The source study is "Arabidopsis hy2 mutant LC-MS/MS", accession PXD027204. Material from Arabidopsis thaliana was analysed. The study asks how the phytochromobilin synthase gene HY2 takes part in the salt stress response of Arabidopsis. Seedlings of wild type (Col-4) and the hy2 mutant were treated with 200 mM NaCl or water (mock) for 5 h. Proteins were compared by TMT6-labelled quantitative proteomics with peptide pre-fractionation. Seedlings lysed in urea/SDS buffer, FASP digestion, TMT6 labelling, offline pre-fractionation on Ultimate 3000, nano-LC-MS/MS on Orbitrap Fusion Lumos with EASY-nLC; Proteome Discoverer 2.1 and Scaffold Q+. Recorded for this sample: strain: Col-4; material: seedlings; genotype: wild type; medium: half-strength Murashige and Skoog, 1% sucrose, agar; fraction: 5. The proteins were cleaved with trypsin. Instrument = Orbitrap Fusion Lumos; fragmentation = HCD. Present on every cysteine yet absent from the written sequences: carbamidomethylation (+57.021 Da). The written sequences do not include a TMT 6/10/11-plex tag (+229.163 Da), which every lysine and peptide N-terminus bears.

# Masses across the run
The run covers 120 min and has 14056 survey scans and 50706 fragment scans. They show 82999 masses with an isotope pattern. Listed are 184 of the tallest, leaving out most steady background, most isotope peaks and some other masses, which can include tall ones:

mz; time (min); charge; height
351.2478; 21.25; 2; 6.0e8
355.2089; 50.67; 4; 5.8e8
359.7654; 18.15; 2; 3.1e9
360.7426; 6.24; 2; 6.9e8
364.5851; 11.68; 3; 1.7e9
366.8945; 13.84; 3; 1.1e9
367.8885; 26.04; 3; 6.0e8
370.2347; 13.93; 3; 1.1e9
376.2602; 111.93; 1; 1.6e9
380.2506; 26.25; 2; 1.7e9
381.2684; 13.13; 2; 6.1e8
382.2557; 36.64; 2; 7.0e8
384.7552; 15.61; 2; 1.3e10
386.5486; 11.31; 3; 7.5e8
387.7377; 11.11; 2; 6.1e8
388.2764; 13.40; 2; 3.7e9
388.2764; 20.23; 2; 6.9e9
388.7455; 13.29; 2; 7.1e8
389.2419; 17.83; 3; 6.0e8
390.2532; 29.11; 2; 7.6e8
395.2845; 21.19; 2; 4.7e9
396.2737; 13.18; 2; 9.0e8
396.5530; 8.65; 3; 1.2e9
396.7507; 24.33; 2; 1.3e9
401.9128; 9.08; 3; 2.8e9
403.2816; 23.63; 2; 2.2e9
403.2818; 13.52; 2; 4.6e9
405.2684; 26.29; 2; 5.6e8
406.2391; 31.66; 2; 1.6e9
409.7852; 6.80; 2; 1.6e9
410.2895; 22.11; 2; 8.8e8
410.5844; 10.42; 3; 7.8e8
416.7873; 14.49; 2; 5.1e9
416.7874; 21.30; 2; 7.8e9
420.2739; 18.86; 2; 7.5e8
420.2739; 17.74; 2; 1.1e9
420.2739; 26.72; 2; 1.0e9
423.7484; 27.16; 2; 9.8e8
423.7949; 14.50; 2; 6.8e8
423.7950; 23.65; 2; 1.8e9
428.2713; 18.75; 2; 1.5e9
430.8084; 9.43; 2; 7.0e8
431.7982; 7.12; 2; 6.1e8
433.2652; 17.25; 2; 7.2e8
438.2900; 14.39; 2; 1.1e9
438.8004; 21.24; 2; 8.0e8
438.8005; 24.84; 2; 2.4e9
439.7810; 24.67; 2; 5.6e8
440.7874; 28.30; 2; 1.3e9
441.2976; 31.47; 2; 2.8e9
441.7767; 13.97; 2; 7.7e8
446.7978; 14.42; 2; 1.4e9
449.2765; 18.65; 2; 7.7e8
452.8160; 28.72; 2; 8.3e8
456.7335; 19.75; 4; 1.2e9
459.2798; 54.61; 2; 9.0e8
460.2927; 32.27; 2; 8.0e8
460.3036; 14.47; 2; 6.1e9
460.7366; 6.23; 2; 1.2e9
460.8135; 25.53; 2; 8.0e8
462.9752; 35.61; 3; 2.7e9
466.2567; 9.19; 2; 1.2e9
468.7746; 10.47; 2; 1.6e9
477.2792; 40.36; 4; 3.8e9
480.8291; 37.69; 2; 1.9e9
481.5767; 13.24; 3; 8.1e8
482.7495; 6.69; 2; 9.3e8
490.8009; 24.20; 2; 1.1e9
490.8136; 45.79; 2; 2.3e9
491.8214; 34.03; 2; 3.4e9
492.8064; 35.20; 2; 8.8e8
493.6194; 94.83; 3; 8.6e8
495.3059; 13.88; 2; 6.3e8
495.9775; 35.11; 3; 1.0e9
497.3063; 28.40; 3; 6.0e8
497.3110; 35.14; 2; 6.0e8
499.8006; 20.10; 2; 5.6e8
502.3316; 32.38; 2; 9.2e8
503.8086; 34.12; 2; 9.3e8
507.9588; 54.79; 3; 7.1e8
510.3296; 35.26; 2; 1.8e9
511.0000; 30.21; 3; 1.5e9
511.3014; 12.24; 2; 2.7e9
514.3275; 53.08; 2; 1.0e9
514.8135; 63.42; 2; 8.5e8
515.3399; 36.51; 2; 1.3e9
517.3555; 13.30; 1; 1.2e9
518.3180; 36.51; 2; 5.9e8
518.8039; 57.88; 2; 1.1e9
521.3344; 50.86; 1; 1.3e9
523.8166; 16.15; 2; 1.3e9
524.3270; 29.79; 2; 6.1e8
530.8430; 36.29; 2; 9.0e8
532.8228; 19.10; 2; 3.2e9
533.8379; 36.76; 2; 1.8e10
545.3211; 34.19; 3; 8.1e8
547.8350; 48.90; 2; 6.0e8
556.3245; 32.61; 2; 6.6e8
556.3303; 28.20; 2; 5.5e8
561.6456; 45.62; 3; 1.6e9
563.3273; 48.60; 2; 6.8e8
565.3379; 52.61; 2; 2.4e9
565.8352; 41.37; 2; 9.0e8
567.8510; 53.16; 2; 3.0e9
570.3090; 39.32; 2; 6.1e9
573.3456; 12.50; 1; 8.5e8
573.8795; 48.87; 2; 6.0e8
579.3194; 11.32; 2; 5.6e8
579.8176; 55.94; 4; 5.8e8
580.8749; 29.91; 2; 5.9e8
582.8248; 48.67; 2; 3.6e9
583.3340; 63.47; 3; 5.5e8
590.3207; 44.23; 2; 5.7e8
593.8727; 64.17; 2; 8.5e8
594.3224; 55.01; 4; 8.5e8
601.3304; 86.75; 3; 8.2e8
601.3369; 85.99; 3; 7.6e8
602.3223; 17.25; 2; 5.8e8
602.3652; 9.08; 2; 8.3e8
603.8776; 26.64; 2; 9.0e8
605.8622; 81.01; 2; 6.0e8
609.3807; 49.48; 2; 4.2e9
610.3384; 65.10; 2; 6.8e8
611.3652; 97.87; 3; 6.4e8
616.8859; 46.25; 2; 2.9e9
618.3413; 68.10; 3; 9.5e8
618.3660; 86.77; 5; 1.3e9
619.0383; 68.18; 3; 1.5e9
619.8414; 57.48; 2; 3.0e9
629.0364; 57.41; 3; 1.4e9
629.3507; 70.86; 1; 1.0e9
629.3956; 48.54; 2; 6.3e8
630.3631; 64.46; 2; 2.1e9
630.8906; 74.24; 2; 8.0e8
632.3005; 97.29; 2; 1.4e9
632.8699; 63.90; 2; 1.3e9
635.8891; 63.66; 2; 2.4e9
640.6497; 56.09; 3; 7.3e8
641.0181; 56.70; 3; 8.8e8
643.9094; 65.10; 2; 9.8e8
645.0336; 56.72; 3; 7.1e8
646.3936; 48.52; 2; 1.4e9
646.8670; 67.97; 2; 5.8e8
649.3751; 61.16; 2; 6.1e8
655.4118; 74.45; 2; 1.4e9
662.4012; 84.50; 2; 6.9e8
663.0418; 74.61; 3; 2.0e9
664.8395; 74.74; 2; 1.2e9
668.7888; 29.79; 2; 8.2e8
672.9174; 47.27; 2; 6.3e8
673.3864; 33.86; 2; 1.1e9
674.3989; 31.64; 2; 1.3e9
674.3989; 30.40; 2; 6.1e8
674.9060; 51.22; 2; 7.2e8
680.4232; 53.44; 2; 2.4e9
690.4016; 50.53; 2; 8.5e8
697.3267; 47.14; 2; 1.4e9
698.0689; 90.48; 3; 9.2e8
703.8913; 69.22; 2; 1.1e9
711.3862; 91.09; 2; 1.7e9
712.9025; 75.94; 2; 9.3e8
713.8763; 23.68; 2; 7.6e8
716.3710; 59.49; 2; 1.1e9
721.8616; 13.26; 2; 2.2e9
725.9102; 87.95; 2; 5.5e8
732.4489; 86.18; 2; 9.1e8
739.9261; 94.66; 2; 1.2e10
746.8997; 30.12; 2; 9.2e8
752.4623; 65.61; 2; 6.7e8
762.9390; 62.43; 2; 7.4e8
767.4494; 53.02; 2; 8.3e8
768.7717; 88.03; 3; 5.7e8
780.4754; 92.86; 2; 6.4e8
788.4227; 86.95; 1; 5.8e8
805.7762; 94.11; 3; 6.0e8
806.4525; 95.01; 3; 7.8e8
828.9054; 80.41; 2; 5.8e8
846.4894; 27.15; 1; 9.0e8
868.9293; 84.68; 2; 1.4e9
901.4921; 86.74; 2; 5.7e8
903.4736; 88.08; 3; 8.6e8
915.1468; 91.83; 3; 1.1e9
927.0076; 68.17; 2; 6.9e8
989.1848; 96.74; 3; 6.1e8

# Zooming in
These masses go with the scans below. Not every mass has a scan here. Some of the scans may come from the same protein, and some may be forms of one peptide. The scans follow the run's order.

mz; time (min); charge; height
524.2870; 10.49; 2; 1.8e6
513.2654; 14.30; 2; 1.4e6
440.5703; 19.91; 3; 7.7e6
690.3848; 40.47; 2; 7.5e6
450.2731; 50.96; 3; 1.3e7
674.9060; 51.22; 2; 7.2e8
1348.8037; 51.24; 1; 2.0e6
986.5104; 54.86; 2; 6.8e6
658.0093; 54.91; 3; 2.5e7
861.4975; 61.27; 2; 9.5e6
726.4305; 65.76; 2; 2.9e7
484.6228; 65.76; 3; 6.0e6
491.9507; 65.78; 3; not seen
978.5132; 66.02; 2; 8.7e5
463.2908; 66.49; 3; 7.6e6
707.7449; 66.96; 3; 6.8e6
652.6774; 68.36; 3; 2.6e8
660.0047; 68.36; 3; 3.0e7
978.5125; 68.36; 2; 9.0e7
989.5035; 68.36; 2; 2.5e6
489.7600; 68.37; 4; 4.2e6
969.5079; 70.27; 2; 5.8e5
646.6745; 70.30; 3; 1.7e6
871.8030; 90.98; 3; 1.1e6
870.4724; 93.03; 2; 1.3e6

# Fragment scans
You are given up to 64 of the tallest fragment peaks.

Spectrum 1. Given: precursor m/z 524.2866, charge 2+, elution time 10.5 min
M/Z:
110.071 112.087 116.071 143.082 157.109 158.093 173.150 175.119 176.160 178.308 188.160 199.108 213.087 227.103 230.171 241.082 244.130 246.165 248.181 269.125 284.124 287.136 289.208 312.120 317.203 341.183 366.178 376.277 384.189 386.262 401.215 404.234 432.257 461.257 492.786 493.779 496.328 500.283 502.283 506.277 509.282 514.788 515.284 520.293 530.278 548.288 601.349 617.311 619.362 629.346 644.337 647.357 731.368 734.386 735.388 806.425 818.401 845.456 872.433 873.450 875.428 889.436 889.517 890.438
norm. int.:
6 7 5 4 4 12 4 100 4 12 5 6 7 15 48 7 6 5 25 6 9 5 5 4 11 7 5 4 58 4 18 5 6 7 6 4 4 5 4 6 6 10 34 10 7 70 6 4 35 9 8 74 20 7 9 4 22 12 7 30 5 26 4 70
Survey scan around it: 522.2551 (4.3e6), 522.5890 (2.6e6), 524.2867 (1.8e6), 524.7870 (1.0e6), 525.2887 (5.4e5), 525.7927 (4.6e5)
Plausible peptides:
- SSGSVPER: 0.99
Source protein: Malate dehydrogenase 1, mitochondrial (At1g53240, Q9ZP06)
Assigned peaks:
  112.087 imm R-NH3
  157.109 y1-H2O
  158.093 y1-NH3
  175.119 y1
  199.108 int PE-CO
  227.103 int PE
  230.171 whole tag
  244.130 int GSV
  287.136 y2-NH3
  289.208 a1
  317.203 b1
  341.183 int GSVP
  384.189 y3-NH3
  401.215 y3
  404.234 b2
  461.257 b3
  500.283 y4
  515.284 precursor-H2O²⁺
  520.293 a4
  530.278 b4-H2O
  548.288 b4
  619.362 a5
  629.346 b5-H2O
  644.337 y6
  647.357 b5
  731.368 y7
  845.456 a7
  873.450 b7

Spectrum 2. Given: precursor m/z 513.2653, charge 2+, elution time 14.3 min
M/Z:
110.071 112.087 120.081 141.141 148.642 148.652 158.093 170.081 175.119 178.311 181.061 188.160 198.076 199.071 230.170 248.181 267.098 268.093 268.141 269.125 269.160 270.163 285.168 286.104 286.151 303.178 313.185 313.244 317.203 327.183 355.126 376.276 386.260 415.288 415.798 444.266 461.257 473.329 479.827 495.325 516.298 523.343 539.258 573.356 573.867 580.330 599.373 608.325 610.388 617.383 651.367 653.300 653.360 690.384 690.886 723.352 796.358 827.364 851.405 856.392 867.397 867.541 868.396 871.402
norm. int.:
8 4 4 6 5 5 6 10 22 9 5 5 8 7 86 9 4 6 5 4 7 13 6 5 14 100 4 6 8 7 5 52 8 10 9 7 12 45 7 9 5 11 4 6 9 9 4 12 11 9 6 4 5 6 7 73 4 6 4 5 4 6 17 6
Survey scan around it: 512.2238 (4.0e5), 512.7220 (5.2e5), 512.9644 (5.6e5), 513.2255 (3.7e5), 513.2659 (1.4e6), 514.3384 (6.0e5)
Plausible peptides:
- SSGFDQR: 0.98
Source protein: ATP:AMP phosphotransferase (AT9943_LOCUS22941, A0A7G2FIH1)
Assigned peaks:
  112.087 imm R-NH3
  120.081 imm F
  158.093 y1-NH3
  175.119 y1
  230.170 whole tag
  285.168 y2-H2O
  286.151 y2-NH3
  303.178 y2
  317.203 b1
  461.257 b3
  580.330 a4
  608.325 b4
  723.352 b5
  851.405 b6

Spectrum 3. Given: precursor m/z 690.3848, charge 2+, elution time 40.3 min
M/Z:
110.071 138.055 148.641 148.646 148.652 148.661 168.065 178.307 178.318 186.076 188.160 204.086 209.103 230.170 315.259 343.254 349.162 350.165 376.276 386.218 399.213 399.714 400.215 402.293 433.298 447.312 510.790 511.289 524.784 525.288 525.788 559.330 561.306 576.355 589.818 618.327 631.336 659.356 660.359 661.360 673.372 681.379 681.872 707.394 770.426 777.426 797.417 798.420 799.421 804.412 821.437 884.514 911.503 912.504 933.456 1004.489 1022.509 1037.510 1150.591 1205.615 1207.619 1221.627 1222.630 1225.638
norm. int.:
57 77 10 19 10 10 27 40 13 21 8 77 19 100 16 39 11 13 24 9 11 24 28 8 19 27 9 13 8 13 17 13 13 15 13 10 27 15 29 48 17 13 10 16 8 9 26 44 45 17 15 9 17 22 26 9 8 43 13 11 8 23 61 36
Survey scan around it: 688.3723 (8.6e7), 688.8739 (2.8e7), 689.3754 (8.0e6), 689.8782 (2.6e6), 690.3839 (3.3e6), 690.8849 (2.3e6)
Plausible peptides:
- ISENMEAK: 0.99
Source protein: ATP:AMP phosphotransferase (AT9943_LOCUS22941, A0A7G2FIH1)
Assigned peaks:
  230.170 whole tag
  315.259 a1
  343.254 b1
  376.276 y1
  402.293 a2
  447.312 y2
  559.330 b3
  576.355 y3
  673.372 b4
  681.379 precursor-H2O²⁺
  681.872 precursor-NH3²⁺
  707.394 y4
  804.412 b5
  821.437 y5
  933.456 b6
  1004.489 b7
  1037.510 y7

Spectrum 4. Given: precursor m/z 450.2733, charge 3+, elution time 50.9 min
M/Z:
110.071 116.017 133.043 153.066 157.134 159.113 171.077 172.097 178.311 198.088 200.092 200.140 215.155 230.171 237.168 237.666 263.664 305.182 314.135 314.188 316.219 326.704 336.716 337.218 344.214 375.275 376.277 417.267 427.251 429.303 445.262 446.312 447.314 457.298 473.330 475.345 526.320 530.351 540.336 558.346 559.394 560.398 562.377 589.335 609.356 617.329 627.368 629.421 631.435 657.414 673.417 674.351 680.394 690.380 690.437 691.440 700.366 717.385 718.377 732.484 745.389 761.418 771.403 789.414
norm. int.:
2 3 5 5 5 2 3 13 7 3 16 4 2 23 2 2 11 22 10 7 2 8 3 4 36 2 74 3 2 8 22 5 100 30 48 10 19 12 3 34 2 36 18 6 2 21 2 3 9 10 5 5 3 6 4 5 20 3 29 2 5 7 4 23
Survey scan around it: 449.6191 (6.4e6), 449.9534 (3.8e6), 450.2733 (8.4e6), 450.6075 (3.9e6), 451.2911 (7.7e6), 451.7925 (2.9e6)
Plausible peptides:
- NLCTAIAK: 0.99
Source protein: Malate dehydrogenase 1, mitochondrial (At1g53240, Q9ZP06)
Assigned peaks:
  133.043 imm C(cam)
  230.171 whole tag
  316.219 y4²⁺
  344.214 b1
  376.277 y1
  429.303 a2
  447.314 y2
  457.298 b2
  560.398 y3
  589.335 a3
  617.329 b3
  631.435 y4
  690.380 a4
  700.366 b4-H2O
  718.377 b4
  732.484 y5
  761.418 a5
  771.403 b5-H2O
  789.414 b5
Looks chimeric with: AGSLVQSVK/3 at m/z 449.62, with b3 445.262, y2 475.345, b4 558.346, y3 562.377, b5 657.414, y4 690.437

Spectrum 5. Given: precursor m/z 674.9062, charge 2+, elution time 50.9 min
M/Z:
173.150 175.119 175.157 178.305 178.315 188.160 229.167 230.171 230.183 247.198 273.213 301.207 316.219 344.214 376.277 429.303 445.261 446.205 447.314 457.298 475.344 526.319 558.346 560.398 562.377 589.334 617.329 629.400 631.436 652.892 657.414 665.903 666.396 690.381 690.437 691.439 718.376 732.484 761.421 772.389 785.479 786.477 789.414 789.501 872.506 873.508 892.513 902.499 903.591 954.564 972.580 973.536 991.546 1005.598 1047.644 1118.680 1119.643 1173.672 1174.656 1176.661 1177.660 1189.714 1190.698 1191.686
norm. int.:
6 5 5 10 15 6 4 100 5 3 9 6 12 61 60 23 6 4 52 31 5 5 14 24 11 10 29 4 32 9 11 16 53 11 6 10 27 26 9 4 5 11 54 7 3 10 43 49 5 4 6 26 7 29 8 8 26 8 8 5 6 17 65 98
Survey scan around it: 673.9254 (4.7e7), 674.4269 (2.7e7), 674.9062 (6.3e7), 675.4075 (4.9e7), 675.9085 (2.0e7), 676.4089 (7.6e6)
Same neutral mass as scan 4, at another charge and at about the same time. Shared peaks include scan 4's b4, b5, y1, y2, y3, y4, y4²⁺ and y5.
Plausible peptides:
- NLCTAIAK: 0.99
Source protein: Malate dehydrogenase 1, mitochondrial (At1g53240, Q9ZP06)
Assigned peaks:
  230.171 whole tag
  316.219 y4²⁺
  344.214 b1
  376.277 y1
  429.303 a2
  446.205 int LCTA
  447.314 y2
  457.298 b2
  560.398 y3
  589.334 a3
  617.329 b3
  631.436 y4
  665.903 precursor-H2O²⁺
  666.396 precursor-NH3²⁺
  690.381 a4
  718.376 b4
  732.484 y5
  761.421 a5
  772.389 b5-NH3
  789.414 b5
  892.513 y6
  902.499 b6
  973.536 b7
  1005.598 y7
Looks chimeric with: AGSLVQSVK/2 at m/z 673.92, with b3 445.261, y2 475.344, b4 558.346, y3 562.377, b5 657.414, y4 690.437, y5 789.501, b7 872.506

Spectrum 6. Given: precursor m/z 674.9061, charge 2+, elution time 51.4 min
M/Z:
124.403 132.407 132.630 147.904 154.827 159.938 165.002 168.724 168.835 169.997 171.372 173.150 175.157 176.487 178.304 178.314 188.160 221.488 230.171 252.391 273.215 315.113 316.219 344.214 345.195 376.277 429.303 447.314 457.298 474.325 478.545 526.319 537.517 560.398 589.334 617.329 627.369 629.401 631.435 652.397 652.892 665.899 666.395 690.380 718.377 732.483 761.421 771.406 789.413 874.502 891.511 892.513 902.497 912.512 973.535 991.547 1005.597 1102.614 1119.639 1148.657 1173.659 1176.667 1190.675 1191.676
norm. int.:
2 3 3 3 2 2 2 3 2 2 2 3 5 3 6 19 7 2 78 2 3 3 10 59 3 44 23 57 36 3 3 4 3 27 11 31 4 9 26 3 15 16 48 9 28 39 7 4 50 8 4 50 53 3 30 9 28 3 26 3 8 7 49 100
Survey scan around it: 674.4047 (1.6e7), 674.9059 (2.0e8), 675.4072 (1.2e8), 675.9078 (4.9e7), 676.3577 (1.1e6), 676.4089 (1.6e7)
Same precursor as scan 5. The peaks in common include scan 5's y1, y2, y3, y4, y4²⁺, y5, y6 and y7.
Plausible peptides:
- NLCTAIAK: 0.99
Source protein: Malate dehydrogenase 1, mitochondrial (At1g53240, Q9ZP06)
Assigned peaks:
  230.171 whole tag
  316.219 y4²⁺
  344.214 b1
  376.277 y1
  429.303 a2
  447.314 y2
  457.298 b2
  560.398 y3
  589.334 a3
  617.329 b3
  631.435 y4
  665.899 precursor-H2O²⁺
  666.395 precursor-NH3²⁺
  690.380 a4
  718.377 b4
  732.483 y5
  761.421 a5
  771.406 b5-H2O
  789.413 b5
  874.502 y6-H2O
  892.513 y6
  902.497 b6
  973.535 b7
  1005.597 y7

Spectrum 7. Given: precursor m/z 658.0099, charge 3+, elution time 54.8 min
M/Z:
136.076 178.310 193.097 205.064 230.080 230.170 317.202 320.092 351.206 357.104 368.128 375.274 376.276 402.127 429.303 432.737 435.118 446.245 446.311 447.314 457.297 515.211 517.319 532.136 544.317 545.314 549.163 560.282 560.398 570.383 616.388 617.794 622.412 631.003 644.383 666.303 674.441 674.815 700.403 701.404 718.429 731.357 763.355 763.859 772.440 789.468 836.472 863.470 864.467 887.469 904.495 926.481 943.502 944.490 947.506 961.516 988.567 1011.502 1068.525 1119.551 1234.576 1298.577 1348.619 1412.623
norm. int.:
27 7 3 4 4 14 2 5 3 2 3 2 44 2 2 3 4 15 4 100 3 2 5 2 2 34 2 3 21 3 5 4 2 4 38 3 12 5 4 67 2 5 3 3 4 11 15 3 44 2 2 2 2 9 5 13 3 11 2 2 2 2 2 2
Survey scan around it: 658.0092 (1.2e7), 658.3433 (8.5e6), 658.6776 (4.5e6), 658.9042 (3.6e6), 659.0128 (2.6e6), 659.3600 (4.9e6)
Plausible peptides:
- SEVVGYM(+15.99)GDDNLAK: 0.99
Source protein: Malate dehydrogenase 1, mitochondrial (At1g53240, Q9ZP06)
Assigned peaks:
  136.076 imm Y
  205.064 int M(+15.99)G
  230.170 whole tag
  317.202 b1
  320.092 int M(+15.99)GD
  368.128 int GYM(+15.99)
  376.276 y1
  402.127 int GDDN
  429.303 y2-H2O
  435.118 int M(+15.99)GDD
  446.245 b2
  447.314 y2
  517.319 a3
  545.314 b3
  560.398 y3
  616.388 a4
  644.383 b4
  674.441 y4
  701.404 b5
  772.440 y5-NH3
  789.468 y5
  836.472 a6
  864.467 b6
  887.469 y6-NH3
  904.495 y6
  943.502 y7-H2O
  944.490 y7-NH3
  947.506 b7-CH4SO
  961.516 y7
  1011.502 b7
  1068.525 b8
  1119.551 b9-CH4SO
  1234.576 b10-CH4SO
  1298.577 b10
  1348.619 b11-CH4SO
  1412.623 b11

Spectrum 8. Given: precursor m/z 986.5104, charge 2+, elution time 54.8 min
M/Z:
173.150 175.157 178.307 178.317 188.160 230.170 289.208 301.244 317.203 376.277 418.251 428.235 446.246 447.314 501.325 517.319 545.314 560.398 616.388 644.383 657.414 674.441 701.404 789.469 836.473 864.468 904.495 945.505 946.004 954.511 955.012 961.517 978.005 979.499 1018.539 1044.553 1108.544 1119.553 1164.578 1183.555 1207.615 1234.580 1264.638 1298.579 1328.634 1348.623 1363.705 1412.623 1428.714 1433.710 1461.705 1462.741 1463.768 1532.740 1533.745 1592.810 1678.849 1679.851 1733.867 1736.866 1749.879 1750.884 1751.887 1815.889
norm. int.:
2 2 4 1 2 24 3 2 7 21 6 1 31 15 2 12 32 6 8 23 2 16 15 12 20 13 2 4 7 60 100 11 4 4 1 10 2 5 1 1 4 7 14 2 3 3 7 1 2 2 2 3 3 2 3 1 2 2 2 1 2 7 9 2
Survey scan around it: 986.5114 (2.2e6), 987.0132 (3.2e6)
Same neutral mass as scan 7, at another charge and at about the same time. Shared peaks include scan 7's b11, y1, y2, y3, y4, y5, y6 and y7.
Plausible peptides:
- SEVVGYM(+15.99)GDDNLAK: 0.99
Source protein: Malate dehydrogenase 1, mitochondrial (At1g53240, Q9ZP06)
Assigned peaks:
  230.170 whole tag
  289.208 a1
  317.203 b1
  376.277 y1
  418.251 a2
  428.235 b2-H2O
  446.246 b2
  447.314 y2
  517.319 a3
  545.314 b3
  560.398 y3
  616.388 a4
  644.383 b4
  657.414 y4-NH3
  674.441 y4
  701.404 b5
  789.469 y5
  836.473 a6
  864.468 b6
  904.495 y6
  954.511 precursor-CH4SO²⁺
  955.012 precursor-CH4SO²⁺ iso1
  961.517 y7
  978.005 precursor-NH3²⁺
  1044.553 y8-CH4SO
  1108.544 y8
  1119.553 b9-CH4SO
  1183.555 b9
  1207.615 y9-CH4SO
  1234.580 b10-CH4SO
  1264.638 y10-CH4SO
  1298.579 b10
  1328.634 y10
  1348.623 b11-CH4SO
  1363.705 y11-CH4SO
  1412.623 b11
  1461.705 b12-CH4SO
  1532.740 b13-CH4SO
  1533.745 b13-CH4SO iso1

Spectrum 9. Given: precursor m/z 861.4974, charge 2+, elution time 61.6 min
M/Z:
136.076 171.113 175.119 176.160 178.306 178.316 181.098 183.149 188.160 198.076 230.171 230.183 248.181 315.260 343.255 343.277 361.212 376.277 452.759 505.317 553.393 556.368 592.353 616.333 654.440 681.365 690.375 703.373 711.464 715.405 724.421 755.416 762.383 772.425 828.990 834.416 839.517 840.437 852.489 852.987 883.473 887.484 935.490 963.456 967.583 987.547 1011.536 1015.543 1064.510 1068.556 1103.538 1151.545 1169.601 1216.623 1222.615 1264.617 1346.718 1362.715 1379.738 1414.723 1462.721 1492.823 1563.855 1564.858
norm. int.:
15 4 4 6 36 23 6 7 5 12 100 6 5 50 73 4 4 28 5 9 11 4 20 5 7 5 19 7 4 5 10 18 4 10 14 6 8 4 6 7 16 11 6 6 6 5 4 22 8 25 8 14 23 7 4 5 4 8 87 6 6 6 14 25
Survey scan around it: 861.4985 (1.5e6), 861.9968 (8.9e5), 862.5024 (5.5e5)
Plausible peptides:
- LPLTGQQYSEK: 0.99
Source protein: Chalcone--flavanone isomerase 1 (CHI1, P41088)
Assigned peaks:
  136.076 imm Y
  230.171 whole tag
  315.260 a1
  343.255 b1
  376.277 y1
  505.317 y2
  553.393 b3
  592.353 y3
  654.440 b4
  681.365 y10-H2O²⁺
  690.375 y10²⁺
  711.464 b5
  755.416 y4
  839.517 b6
  852.489 precursor-H2O²⁺
  852.987 precursor-NH3²⁺
  883.473 y5
  967.583 b7
  1011.536 y6
  1068.556 y7
  1169.601 y8
  1346.718 b10
  1362.715 y10-NH3
  1379.738 y10

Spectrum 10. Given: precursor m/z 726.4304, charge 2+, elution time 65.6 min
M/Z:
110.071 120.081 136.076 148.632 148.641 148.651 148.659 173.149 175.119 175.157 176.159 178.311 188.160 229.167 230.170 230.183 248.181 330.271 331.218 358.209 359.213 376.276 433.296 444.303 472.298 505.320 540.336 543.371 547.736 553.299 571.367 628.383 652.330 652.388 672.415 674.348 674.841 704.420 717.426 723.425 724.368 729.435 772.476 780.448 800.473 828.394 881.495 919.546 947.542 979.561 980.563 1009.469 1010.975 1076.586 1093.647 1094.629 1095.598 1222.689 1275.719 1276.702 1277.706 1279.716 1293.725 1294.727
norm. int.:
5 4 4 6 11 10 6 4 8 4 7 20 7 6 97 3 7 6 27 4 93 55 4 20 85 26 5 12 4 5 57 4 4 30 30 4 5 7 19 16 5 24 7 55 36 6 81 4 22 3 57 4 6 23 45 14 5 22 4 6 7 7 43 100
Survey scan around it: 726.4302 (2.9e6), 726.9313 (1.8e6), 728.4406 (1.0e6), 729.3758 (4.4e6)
Plausible peptides:
- EIVTGAFEK: 0.99
Source protein: Chalcone--flavanone isomerase 1 (CHI1, P41088)
Assigned peaks:
  120.081 imm F
  230.170 whole tag
  331.218 a1
  359.213 b1
  376.276 y1
  444.303 a2
  472.298 b2
  505.320 y2
  543.371 a3
  571.367 b3
  652.388 y3
  672.415 b4
  717.426 precursor-H2O²⁺
  723.425 y4
  729.435 b5
  772.476 a6
  780.448 y5
  800.473 b6
  881.495 y6
  919.546 a7
  947.542 b7
  980.563 y7
  1076.586 b8
  1093.647 y8

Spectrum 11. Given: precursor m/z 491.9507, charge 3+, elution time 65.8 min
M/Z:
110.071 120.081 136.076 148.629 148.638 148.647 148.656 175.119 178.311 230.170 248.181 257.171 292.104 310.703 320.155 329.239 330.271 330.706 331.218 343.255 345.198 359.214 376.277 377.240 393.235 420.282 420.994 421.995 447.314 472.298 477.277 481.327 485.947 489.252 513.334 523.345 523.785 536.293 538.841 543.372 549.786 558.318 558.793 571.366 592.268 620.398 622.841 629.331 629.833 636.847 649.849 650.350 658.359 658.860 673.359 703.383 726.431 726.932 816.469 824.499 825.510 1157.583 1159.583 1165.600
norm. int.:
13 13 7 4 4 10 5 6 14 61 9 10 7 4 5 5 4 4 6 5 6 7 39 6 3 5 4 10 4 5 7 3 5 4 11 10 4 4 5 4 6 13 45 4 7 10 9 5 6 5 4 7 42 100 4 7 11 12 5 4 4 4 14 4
Plausible peptides: not identified

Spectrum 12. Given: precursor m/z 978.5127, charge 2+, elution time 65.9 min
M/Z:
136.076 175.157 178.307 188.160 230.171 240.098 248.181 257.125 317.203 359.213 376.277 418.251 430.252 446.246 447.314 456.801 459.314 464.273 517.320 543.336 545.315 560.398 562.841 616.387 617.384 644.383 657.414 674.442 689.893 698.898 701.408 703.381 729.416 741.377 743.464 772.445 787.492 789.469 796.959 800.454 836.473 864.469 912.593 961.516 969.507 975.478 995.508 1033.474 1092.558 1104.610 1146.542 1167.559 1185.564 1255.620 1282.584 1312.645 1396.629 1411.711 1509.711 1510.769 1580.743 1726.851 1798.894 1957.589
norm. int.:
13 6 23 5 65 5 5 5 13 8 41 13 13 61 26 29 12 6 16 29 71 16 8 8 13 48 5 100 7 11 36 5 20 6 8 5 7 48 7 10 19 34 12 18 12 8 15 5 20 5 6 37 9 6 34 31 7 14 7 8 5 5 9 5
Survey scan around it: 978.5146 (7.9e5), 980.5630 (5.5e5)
Relative to scan 8, the neutral mass is about 16.00 Da lighter. Recurring here: scan 8's b5, b6, y1, y2, y3, y4, y5 and y7. Moved by the same mass: scan 8's b9 to 1167.559, b10 to 1282.584, b11 to 1396.629, y8 to 1092.558, y10 to 1312.645.
Plausible peptides:
- SEVVGYMGDDNLAK: 0.99
Source protein: Malate dehydrogenase 1, mitochondrial (At1g53240, Q9ZP06)
Assigned peaks:
  136.076 imm Y
  230.171 whole tag
  317.203 b1
  376.277 y1
  418.251 a2
  446.246 b2
  447.314 y2
  517.320 a3
  545.315 b3
  560.398 y3
  616.387 a4
  644.383 b4
  657.414 y4-NH3
  674.442 y4
  701.408 b5
  772.445 y5-NH3
  789.469 y5
  836.473 a6
  864.469 b6
  961.516 y7
  969.507 precursor-H2O²⁺
  995.508 b7
  1092.558 y8
  1167.559 b9
  1255.620 y9
  1282.584 b10
  1312.645 y10
  1396.629 b11
  1411.711 y11
  1509.711 b12
  1510.769 y12
  1580.743 b13

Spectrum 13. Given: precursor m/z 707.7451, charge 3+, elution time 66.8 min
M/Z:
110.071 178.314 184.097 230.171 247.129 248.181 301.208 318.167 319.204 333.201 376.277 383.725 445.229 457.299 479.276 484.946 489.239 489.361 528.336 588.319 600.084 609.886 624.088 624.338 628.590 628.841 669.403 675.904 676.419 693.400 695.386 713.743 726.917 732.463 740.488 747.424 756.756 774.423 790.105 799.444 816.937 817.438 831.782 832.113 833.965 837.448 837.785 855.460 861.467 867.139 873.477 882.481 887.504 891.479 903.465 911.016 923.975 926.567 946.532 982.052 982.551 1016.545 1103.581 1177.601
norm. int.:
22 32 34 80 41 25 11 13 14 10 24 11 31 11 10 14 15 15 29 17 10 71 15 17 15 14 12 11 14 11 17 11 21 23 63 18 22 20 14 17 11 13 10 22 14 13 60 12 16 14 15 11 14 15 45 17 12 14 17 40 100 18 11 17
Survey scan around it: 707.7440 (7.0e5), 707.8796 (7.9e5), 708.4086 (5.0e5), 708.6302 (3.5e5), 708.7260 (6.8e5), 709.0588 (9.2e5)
Plausible peptides:
- ASAETVDKEGWLK: 0.99
Source protein: ATP:AMP phosphotransferase (AT9943_LOCUS22941, A0A7G2FIH1)
Assigned peaks:
  230.171 whole tag
  301.208 b1
  376.277 y1
  489.361 y2
  588.319 b4
  609.886 y6²⁺
  695.386 b9²⁺
  732.463 y4
  816.937 b11²⁺
  817.438 b11²⁺ iso1
  873.477 b12²⁺
  903.465 b7
  911.016 y12²⁺

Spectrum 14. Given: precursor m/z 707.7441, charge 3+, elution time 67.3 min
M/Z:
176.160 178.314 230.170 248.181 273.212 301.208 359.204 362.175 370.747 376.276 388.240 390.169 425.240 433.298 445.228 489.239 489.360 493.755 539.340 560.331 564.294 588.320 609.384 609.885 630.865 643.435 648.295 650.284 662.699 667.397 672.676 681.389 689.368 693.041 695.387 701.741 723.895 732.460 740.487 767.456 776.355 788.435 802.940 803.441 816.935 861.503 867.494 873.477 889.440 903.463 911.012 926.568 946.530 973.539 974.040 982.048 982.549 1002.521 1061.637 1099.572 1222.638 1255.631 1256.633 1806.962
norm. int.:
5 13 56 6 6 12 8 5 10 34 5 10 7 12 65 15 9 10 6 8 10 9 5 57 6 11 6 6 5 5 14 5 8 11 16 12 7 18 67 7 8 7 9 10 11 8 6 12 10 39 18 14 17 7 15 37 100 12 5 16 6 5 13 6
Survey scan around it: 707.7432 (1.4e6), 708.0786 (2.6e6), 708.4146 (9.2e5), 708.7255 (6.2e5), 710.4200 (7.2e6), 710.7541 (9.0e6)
Same precursor as scan 13. Shared peaks include that scan's b9²⁺, b11²⁺, b12²⁺, y1, y2, y4, y6²⁺ and y12²⁺.
Plausible peptides:
- ASAETVDKEGWLK: 0.99
Source protein: ATP:AMP phosphotransferase (AT9943_LOCUS22941, A0A7G2FIH1)
Assigned peaks:
  230.170 whole tag
  273.212 a1
  301.208 b1
  376.276 y1
  388.240 b2
  489.360 y2
  588.320 b4
  609.885 y6²⁺
  630.865 b8²⁺
  667.397 y7²⁺
  689.368 b5
  695.387 b9²⁺
  701.741 precursor-H2O³⁺
  723.895 b10²⁺
  732.460 y4
  767.456 y9²⁺
  788.435 b6
  816.935 b11²⁺
  861.503 y5
  867.494 y11²⁺
  873.477 b12²⁺
  903.463 b7
  911.012 y12²⁺

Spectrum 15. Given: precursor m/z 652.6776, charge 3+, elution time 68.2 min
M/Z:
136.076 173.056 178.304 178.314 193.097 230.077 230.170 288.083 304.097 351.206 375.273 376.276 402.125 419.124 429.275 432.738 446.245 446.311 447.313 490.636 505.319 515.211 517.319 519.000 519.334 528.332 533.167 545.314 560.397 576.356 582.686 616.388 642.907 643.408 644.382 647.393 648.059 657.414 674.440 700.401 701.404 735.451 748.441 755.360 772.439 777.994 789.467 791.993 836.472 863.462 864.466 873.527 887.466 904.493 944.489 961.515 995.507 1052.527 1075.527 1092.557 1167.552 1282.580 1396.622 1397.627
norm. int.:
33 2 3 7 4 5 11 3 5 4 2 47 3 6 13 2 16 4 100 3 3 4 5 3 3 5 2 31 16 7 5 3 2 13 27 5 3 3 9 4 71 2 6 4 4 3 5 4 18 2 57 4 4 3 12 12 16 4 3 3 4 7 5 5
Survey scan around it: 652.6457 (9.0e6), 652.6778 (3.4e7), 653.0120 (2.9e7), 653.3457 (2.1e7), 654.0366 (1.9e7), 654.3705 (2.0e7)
The same neutral mass as scan 12, in a different charge state, but 2 min later. Shared peaks include that scan's b11, y1, y2, y3, y4, y5, y7 and y8.
Plausible peptides:
- SEVVGYMGDDNLAK: 0.99
Source protein: Malate dehydrogenase 1, mitochondrial (At1g53240, Q9ZP06)
Assigned peaks:
  136.076 imm Y
  173.056 int GD
  230.077 int DN
  230.170 whole tag
  288.083 int GDD
  304.097 int MGD
  376.276 y1
  402.125 int GDDN
  419.124 int MGDD
  446.245 b2
  447.313 y2
  517.319 a3
  545.314 b3
  560.397 y3
  616.388 a4
  644.382 b4
  657.414 y4-NH3
  674.440 y4
  701.404 b5
  772.439 y5-NH3
  789.467 y5
  836.472 a6
  864.466 b6
  887.466 y6-NH3
  904.493 y6
  944.489 y7-NH3
  961.515 y7
  995.507 b7
  1052.527 b8
  1075.527 y8-NH3
  1092.557 y8
  1167.552 b9
  1282.580 b10
  1396.622 b11
  1397.627 b11 iso1

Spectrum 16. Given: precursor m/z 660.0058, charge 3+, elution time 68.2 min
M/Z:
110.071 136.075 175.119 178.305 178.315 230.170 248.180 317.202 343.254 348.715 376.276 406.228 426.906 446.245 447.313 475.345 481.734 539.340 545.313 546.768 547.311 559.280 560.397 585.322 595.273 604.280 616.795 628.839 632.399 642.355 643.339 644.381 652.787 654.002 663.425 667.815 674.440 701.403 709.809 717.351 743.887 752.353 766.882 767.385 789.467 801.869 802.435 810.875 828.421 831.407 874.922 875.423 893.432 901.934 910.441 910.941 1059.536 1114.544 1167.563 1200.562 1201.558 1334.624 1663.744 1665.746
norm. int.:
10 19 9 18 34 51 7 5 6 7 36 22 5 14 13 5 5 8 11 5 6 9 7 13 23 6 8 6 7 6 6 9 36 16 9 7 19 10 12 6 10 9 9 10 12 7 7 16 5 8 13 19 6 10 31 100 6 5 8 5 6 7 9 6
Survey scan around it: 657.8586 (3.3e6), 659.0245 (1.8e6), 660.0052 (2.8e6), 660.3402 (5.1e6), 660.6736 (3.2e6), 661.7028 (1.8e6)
Against scan 15, this peptide measures about 21.98 Da heavier. Recurring here: scan 15's b3, b4, b5, y1, y2, y3, y4 and y5. Shifted by that mass: that scan's y8 to 1114.544.
Plausible peptides:
- SEVVGYMGDDNLAK + a sodium ion in place of a proton (+21.982 Da) (site open): 0.90
Source protein: Malate dehydrogenase 1, mitochondrial (At1g53240, Q9ZP06)
Assigned peaks:
  136.075 imm Y
  230.170 whole tag
  317.202 b1
  376.276 y1
  446.245 b2
  447.313 y2
  545.313 b3
  560.397 y3
  644.381 b4
  654.002 precursor-H2O³⁺
  667.815 y10²⁺
  674.440 y4
  701.403 b5
  717.351 y11²⁺
  766.882 y12²⁺
  767.385 y12²⁺ iso1
  789.467 y5
  831.407 y13²⁺
  1114.544 y8
  1334.624 y10

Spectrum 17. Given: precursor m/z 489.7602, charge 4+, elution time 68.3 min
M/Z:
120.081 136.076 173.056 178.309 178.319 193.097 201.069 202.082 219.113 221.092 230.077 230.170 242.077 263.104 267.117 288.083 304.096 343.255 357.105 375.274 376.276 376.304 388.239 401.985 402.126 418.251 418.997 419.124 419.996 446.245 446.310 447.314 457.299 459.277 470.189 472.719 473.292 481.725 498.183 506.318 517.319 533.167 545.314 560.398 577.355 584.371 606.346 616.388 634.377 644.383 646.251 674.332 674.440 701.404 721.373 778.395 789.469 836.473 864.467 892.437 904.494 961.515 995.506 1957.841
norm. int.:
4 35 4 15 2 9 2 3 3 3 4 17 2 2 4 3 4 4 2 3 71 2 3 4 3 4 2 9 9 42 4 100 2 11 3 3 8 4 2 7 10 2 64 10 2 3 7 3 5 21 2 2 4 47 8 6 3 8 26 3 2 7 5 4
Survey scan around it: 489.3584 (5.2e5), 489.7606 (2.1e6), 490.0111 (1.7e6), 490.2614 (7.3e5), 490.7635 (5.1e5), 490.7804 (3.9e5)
Same neutral mass as scan 15, at another charge and at about the same time. Recurring here: that scan's b7, y1, y2, y3, y4, y5, y6 and y7.
Plausible peptides:
- SEVVGYMGDDNLAK: 0.99
Source protein: Malate dehydrogenase 1, mitochondrial (At1g53240, Q9ZP06)
Assigned peaks:
  136.076 imm Y
  173.056 int GD
  193.097 int GY-CO
  202.082 int DN-CO
  221.092 int GY
  230.077 int DN
  230.170 whole tag
  288.083 int GDD
  304.096 int MGD
  376.276 y1
  402.126 int GDDN
  418.251 a2
  419.124 int MGDD
  446.245 b2
  447.314 y2
  517.319 a3
  545.314 b3
  560.398 y3
  616.388 a4
  644.383 b4
  674.440 y4
  701.404 b5
  789.469 y5
  836.473 a6
  864.467 b6
  904.494 y6
  961.515 y7
  995.506 b7

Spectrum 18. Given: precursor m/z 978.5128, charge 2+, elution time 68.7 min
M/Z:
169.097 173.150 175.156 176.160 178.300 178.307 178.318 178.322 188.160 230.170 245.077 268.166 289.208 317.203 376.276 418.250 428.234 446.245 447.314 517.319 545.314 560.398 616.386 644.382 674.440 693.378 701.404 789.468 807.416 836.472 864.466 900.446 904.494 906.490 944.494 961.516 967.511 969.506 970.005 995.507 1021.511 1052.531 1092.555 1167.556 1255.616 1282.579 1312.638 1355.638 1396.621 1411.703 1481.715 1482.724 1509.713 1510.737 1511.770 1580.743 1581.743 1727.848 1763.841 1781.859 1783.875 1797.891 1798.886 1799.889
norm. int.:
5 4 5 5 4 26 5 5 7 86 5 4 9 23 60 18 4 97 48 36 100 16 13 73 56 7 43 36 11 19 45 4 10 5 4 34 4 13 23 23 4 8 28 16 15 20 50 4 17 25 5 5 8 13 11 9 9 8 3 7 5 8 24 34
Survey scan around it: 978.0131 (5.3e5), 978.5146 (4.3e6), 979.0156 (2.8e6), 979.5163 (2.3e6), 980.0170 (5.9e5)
The same neutral mass as scan 15, at another charge and at about the same time. Recurring here: that scan's y1, y2, y3, y4, y5, y6, y7 and y8.
Plausible peptides:
- SEVVGYMGDDNLAK: 0.99
Source protein: Malate dehydrogenase 1, mitochondrial (At1g53240, Q9ZP06)
Assigned peaks:
  230.170 whole tag
  289.208 a1
  317.203 b1
  376.276 y1
  418.250 a2
  428.234 b2-H2O
  446.245 b2
  447.314 y2
  517.319 a3
  545.314 b3
  560.398 y3
  616.386 a4
  644.382 b4
  674.440 y4
  701.404 b5
  789.468 y5
  836.472 a6
  864.466 b6
  904.494 y6
  944.494 y7-NH3
  961.516 y7
  967.511 a7
  969.506 precursor-H2O²⁺
  970.005 precursor-NH3²⁺
  995.507 b7
  1052.531 b8
  1092.555 y8
  1167.556 b9
  1255.616 y9
  1282.579 b10
  1312.638 y10
  1396.621 b11
  1411.703 y11
  1481.715 a12
  1482.724 a12 iso1
  1509.713 b12
  1580.743 b13
  1581.743 b13 iso1

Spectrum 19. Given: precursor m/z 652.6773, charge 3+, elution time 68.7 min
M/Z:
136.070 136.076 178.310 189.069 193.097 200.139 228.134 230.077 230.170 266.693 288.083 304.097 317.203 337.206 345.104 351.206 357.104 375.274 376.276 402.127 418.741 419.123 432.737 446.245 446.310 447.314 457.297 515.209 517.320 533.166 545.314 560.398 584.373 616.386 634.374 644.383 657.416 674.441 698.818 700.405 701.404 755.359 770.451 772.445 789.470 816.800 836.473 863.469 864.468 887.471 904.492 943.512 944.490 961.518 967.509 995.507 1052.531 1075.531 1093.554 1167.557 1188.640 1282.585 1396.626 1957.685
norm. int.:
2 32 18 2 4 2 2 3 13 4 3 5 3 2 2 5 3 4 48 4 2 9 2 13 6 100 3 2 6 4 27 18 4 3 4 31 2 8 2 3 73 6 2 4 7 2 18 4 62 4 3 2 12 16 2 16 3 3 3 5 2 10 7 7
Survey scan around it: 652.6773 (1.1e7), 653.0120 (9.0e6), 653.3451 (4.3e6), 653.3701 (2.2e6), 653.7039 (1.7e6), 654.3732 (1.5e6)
Same neutral mass as scan 12, in a different charge state, but 3 min later. The peaks in common include that scan's b10, b11, y1, y2, y3, y4, y5 and y7.
Plausible peptides:
- SEVVGYMGDDNLAK: 0.99
Source protein: Malate dehydrogenase 1, mitochondrial (At1g53240, Q9ZP06)
Assigned peaks:
  136.076 imm Y
  189.069 int MG
  200.139 int NL-CO
  228.134 int NL
  230.077 int DN
  230.170 whole tag
  288.083 int GDD
  304.097 int MGD
  317.203 b1
  345.104 int DDN
  376.276 y1
  402.127 int GDDN
  419.123 int MGDD
  446.245 b2
  447.314 y2
  517.320 a3
  545.314 b3
  560.398 y3
  616.386 a4
  644.383 b4
  657.416 y4-NH3
  674.441 y4
  701.404 b5
  772.445 y5-NH3
  789.470 y5
  836.473 a6
  864.468 b6
  887.471 y6-NH3
  904.492 y6
  943.512 y7-H2O
  944.490 y7-NH3
  961.518 y7
  967.509 a7
  995.507 b7
  1052.531 b8
  1075.531 y8-NH3
  1167.557 b9
  1282.585 b10
  1396.626 b11

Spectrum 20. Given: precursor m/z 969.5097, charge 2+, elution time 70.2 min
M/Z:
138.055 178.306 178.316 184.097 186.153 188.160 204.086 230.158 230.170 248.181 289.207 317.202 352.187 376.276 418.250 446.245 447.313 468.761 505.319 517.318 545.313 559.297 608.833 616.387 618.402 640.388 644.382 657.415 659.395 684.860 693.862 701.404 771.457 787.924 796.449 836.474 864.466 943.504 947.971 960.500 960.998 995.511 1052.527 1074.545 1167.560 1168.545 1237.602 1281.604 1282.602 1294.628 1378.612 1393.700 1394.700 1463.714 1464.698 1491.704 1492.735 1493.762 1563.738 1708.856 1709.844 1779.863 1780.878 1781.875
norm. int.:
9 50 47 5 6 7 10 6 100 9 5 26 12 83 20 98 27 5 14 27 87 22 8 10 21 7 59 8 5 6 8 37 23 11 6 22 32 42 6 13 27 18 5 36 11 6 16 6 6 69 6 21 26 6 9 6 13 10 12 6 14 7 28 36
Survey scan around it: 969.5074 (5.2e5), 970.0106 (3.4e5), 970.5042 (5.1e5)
Against scan 19, this peptide measures about 18.01 Da lighter. Recurring here: scan 19's b4, b5, b6, b7, b8, b9, y1 and y2. Shifted by that mass: that scan's b11 to 1378.612, y5 to 771.457, y7 to 943.504.
Plausible peptides:
- SEVVGYMGDD(-18.01)NLAK: 0.90
Source protein: Malate dehydrogenase 1, mitochondrial (At1g53240, Q9ZP06)
Assigned peaks:
  230.170 whole tag
  289.207 a1
  317.202 b1
  376.276 y1
  418.250 a2
  446.245 b2
  447.313 y2
  517.318 a3
  545.313 b3
  616.387 a4
  644.382 b4
  657.415 y4-NH3
  701.404 b5
  771.457 y5
  836.474 a6
  864.466 b6
  943.504 y7
  960.500 precursor-H2O²⁺
  960.998 precursor-NH3²⁺
  995.511 b7
  1052.527 b8
  1074.545 y8
  1167.560 b9
  1237.602 y9
  1294.628 y10
  1378.612 b11
  1393.700 y11
  1394.700 y11 iso1
  1491.704 b12

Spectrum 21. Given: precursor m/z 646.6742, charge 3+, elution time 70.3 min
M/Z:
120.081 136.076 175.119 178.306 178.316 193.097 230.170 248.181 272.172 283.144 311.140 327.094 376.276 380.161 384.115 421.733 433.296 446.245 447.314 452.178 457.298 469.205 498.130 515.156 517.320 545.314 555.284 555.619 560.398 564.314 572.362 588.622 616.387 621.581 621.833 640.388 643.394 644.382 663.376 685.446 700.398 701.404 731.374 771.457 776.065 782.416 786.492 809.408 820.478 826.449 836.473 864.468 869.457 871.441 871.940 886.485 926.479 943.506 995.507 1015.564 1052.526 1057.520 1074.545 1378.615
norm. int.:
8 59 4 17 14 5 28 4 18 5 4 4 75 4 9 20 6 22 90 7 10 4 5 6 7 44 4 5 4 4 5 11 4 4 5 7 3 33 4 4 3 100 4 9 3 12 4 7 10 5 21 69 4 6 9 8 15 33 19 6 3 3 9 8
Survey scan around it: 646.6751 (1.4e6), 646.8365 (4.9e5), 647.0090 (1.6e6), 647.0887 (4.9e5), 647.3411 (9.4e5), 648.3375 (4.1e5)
Same neutral mass as scan 20, in a different charge state and at about the same time. Recurring here: scan 20's b7, b8, b11, y1, y2, y5, y7 and y8.
Plausible peptides:
- SEVVGYMGDD(-18.01)NLAK: 0.75
- SEVVGYMGD(-18.01)DNLAK: 0.10
The site of the modification is ambiguous.
Source protein: Malate dehydrogenase 1, mitochondrial (At1g53240, Q9ZP06)
Assigned peaks (top candidate):
  136.076 imm Y
  230.170 whole tag
  327.094 int DD(-18.01)N
  376.276 y1
  384.115 int GDD(-18.01)N
  446.245 b2
  447.314 y2
  517.320 a3
  545.314 b3
  560.398 y3
  616.387 a4
  644.382 b4
  701.404 b5
  771.457 y5
  836.473 a6
  864.468 b6
  869.457 y6-NH3
  886.485 y6
  926.479 y7-NH3
  943.506 y7
  995.507 b7
  1052.526 b8
  1057.520 y8-NH3
  1074.545 y8
  1378.615 b11

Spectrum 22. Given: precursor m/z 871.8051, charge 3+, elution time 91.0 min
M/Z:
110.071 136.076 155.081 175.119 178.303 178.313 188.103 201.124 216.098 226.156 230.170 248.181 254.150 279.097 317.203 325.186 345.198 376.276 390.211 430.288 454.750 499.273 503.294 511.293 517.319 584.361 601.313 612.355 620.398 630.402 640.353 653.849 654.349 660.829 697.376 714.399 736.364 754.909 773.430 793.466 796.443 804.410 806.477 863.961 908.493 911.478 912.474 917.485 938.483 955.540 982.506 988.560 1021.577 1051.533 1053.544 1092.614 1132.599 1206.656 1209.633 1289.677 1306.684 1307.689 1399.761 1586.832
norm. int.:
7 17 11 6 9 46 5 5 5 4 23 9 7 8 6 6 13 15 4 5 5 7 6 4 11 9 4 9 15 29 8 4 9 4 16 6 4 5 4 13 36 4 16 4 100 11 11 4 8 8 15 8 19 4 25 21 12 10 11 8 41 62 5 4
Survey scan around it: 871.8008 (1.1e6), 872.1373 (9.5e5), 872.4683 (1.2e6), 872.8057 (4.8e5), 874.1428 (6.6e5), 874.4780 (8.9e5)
Plausible peptides:
- SLSLYDIANTPGVAADVGHINTR: 0.99
Source protein: Malate dehydrogenase 1, mitochondrial (At1g53240, Q9ZP06) (or a close relative)
Assigned peaks:
  110.071 imm H
  136.076 imm Y
  155.081 int PG
  175.119 y1
  188.103 int NT-CO
  201.124 int LS
  216.098 int NT
  230.170 whole tag
  254.150 int PGV
  279.097 int YD
  317.203 b1
  325.186 int PGVA
  390.211 y3
  430.288 b2
  503.294 y4
  517.319 b3
  630.402 b4
  640.353 y5
  653.849 y13²⁺
  697.376 y6
  793.466 b5
  796.443 y7
  908.493 b6
  911.478 y8
  912.474 y8 iso1
  982.506 y9
  1021.577 b7
  1053.544 y10
  1092.614 b8
  1206.656 b9
  1209.633 y12
  1306.684 y13
  1307.689 y13 iso1

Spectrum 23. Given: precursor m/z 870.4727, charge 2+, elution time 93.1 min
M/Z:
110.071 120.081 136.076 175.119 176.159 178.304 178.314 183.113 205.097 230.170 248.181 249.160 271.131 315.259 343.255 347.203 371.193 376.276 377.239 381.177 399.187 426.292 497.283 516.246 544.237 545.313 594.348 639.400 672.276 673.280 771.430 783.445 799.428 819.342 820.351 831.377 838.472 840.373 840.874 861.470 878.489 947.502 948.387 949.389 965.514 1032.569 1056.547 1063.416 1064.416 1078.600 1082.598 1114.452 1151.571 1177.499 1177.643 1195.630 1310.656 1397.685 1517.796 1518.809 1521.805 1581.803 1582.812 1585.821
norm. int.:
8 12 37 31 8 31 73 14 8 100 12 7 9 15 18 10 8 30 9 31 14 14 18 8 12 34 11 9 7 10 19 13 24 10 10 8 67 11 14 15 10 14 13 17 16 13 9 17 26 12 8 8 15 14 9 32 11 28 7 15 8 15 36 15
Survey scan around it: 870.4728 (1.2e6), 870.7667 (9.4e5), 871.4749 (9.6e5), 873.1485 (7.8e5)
Plausible peptides:
- LSDYGLSIVSEATR: 0.99
Source protein: ATP:AMP phosphotransferase (AT9943_LOCUS22941, A0A7G2FIH1)
Assigned peaks:
  136.076 imm Y
  175.119 y1
  230.170 whole tag
  315.259 a1
  343.255 b1
  347.203 y3
  545.313 b3
  861.470 precursor-H2O²⁺
  878.489 b6
  947.502 b7-H2O
  965.514 b7
  1032.569 y10
  1078.600 b8
  1195.630 y11
  1310.656 y12
  1397.685 y13

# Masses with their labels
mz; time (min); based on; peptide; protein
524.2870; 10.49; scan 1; SSGSVPER; At1g53240
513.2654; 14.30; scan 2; SSGFDQR; ATP:AMP phosphotransferase (A0A7G2FIH1)
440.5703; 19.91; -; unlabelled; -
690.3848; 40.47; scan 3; ISENMEAK; ATP:AMP phosphotransferase (A0A7G2FIH1)
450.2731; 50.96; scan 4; NLCTAIAK; At1g53240
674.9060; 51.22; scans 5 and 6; NLCTAIAK; At1g53240
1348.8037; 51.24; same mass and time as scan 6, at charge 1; NLCTAIAK; At1g53240
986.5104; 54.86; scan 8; SEVVGYM(+15.99)GDDNLAK; At1g53240
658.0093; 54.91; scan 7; SEVVGYM(+15.99)GDDNLAK; At1g53240
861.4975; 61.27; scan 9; LPLTGQQYSEK; CHI1
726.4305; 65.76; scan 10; EIVTGAFEK; CHI1
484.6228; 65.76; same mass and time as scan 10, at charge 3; EIVTGAFEK; CHI1
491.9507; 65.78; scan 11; unlabelled; -
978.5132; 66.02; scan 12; SEVVGYMGDDNLAK; At1g53240
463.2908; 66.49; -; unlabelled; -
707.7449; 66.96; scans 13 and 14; ASAETVDKEGWLK; ATP:AMP phosphotransferase (A0A7G2FIH1)
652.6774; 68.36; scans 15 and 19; SEVVGYMGDDNLAK; At1g53240
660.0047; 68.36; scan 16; SEVVGYMGDDNLAK plus a sodium ion in place of a proton (+21.982 Da), site not determined; At1g53240
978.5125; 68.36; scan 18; SEVVGYMGDDNLAK; At1g53240
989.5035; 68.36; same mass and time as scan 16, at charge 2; SEVVGYMGDDNLAK, carrying a sodium ion in place of a proton (+21.982 Da) at an undetermined site; At1g53240
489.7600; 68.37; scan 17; SEVVGYMGDDNLAK; At1g53240
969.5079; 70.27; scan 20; SEVVGYMGDD(-18.01)NLAK; At1g53240
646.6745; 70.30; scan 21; SEVVGYMGDD(-18.01)NLAK (site uncertain); At1g53240
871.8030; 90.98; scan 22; SLSLYDIANTPGVAADVGHINTR; At1g53240 (or a close relative)
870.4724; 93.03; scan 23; LSDYGLSIVSEATR; ATP:AMP phosphotransferase (A0A7G2FIH1)

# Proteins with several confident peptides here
- Scans 1, 4, 5, 6, 7, 8, 12, 15, 16, 17, 18, 19, 20, 21 and 22: 4 peptides of Malate dehydrogenase 1, mitochondrial (At1g53240, Q9ZP06). These scans cover residues 23-30, 57-93 and 128-135 of its 341 residues. 1 of the peptides could also come from a close relative.
- Scans 2, 3, 13, 14 and 23: 4 peptides of ATP:AMP phosphotransferase (AT9943_LOCUS22941, A0A7G2FIH1). These scans cover residues 552-565, 1452-1458, 1819-1826 and 1861-1873 of its 2539 residues.
- Scans 9 and 10: 2 peptides of Chalcone--flavanone isomerase 1 (CHI1, P41088). These scans cover residues 94-102 and 110-120 of its 246 residues.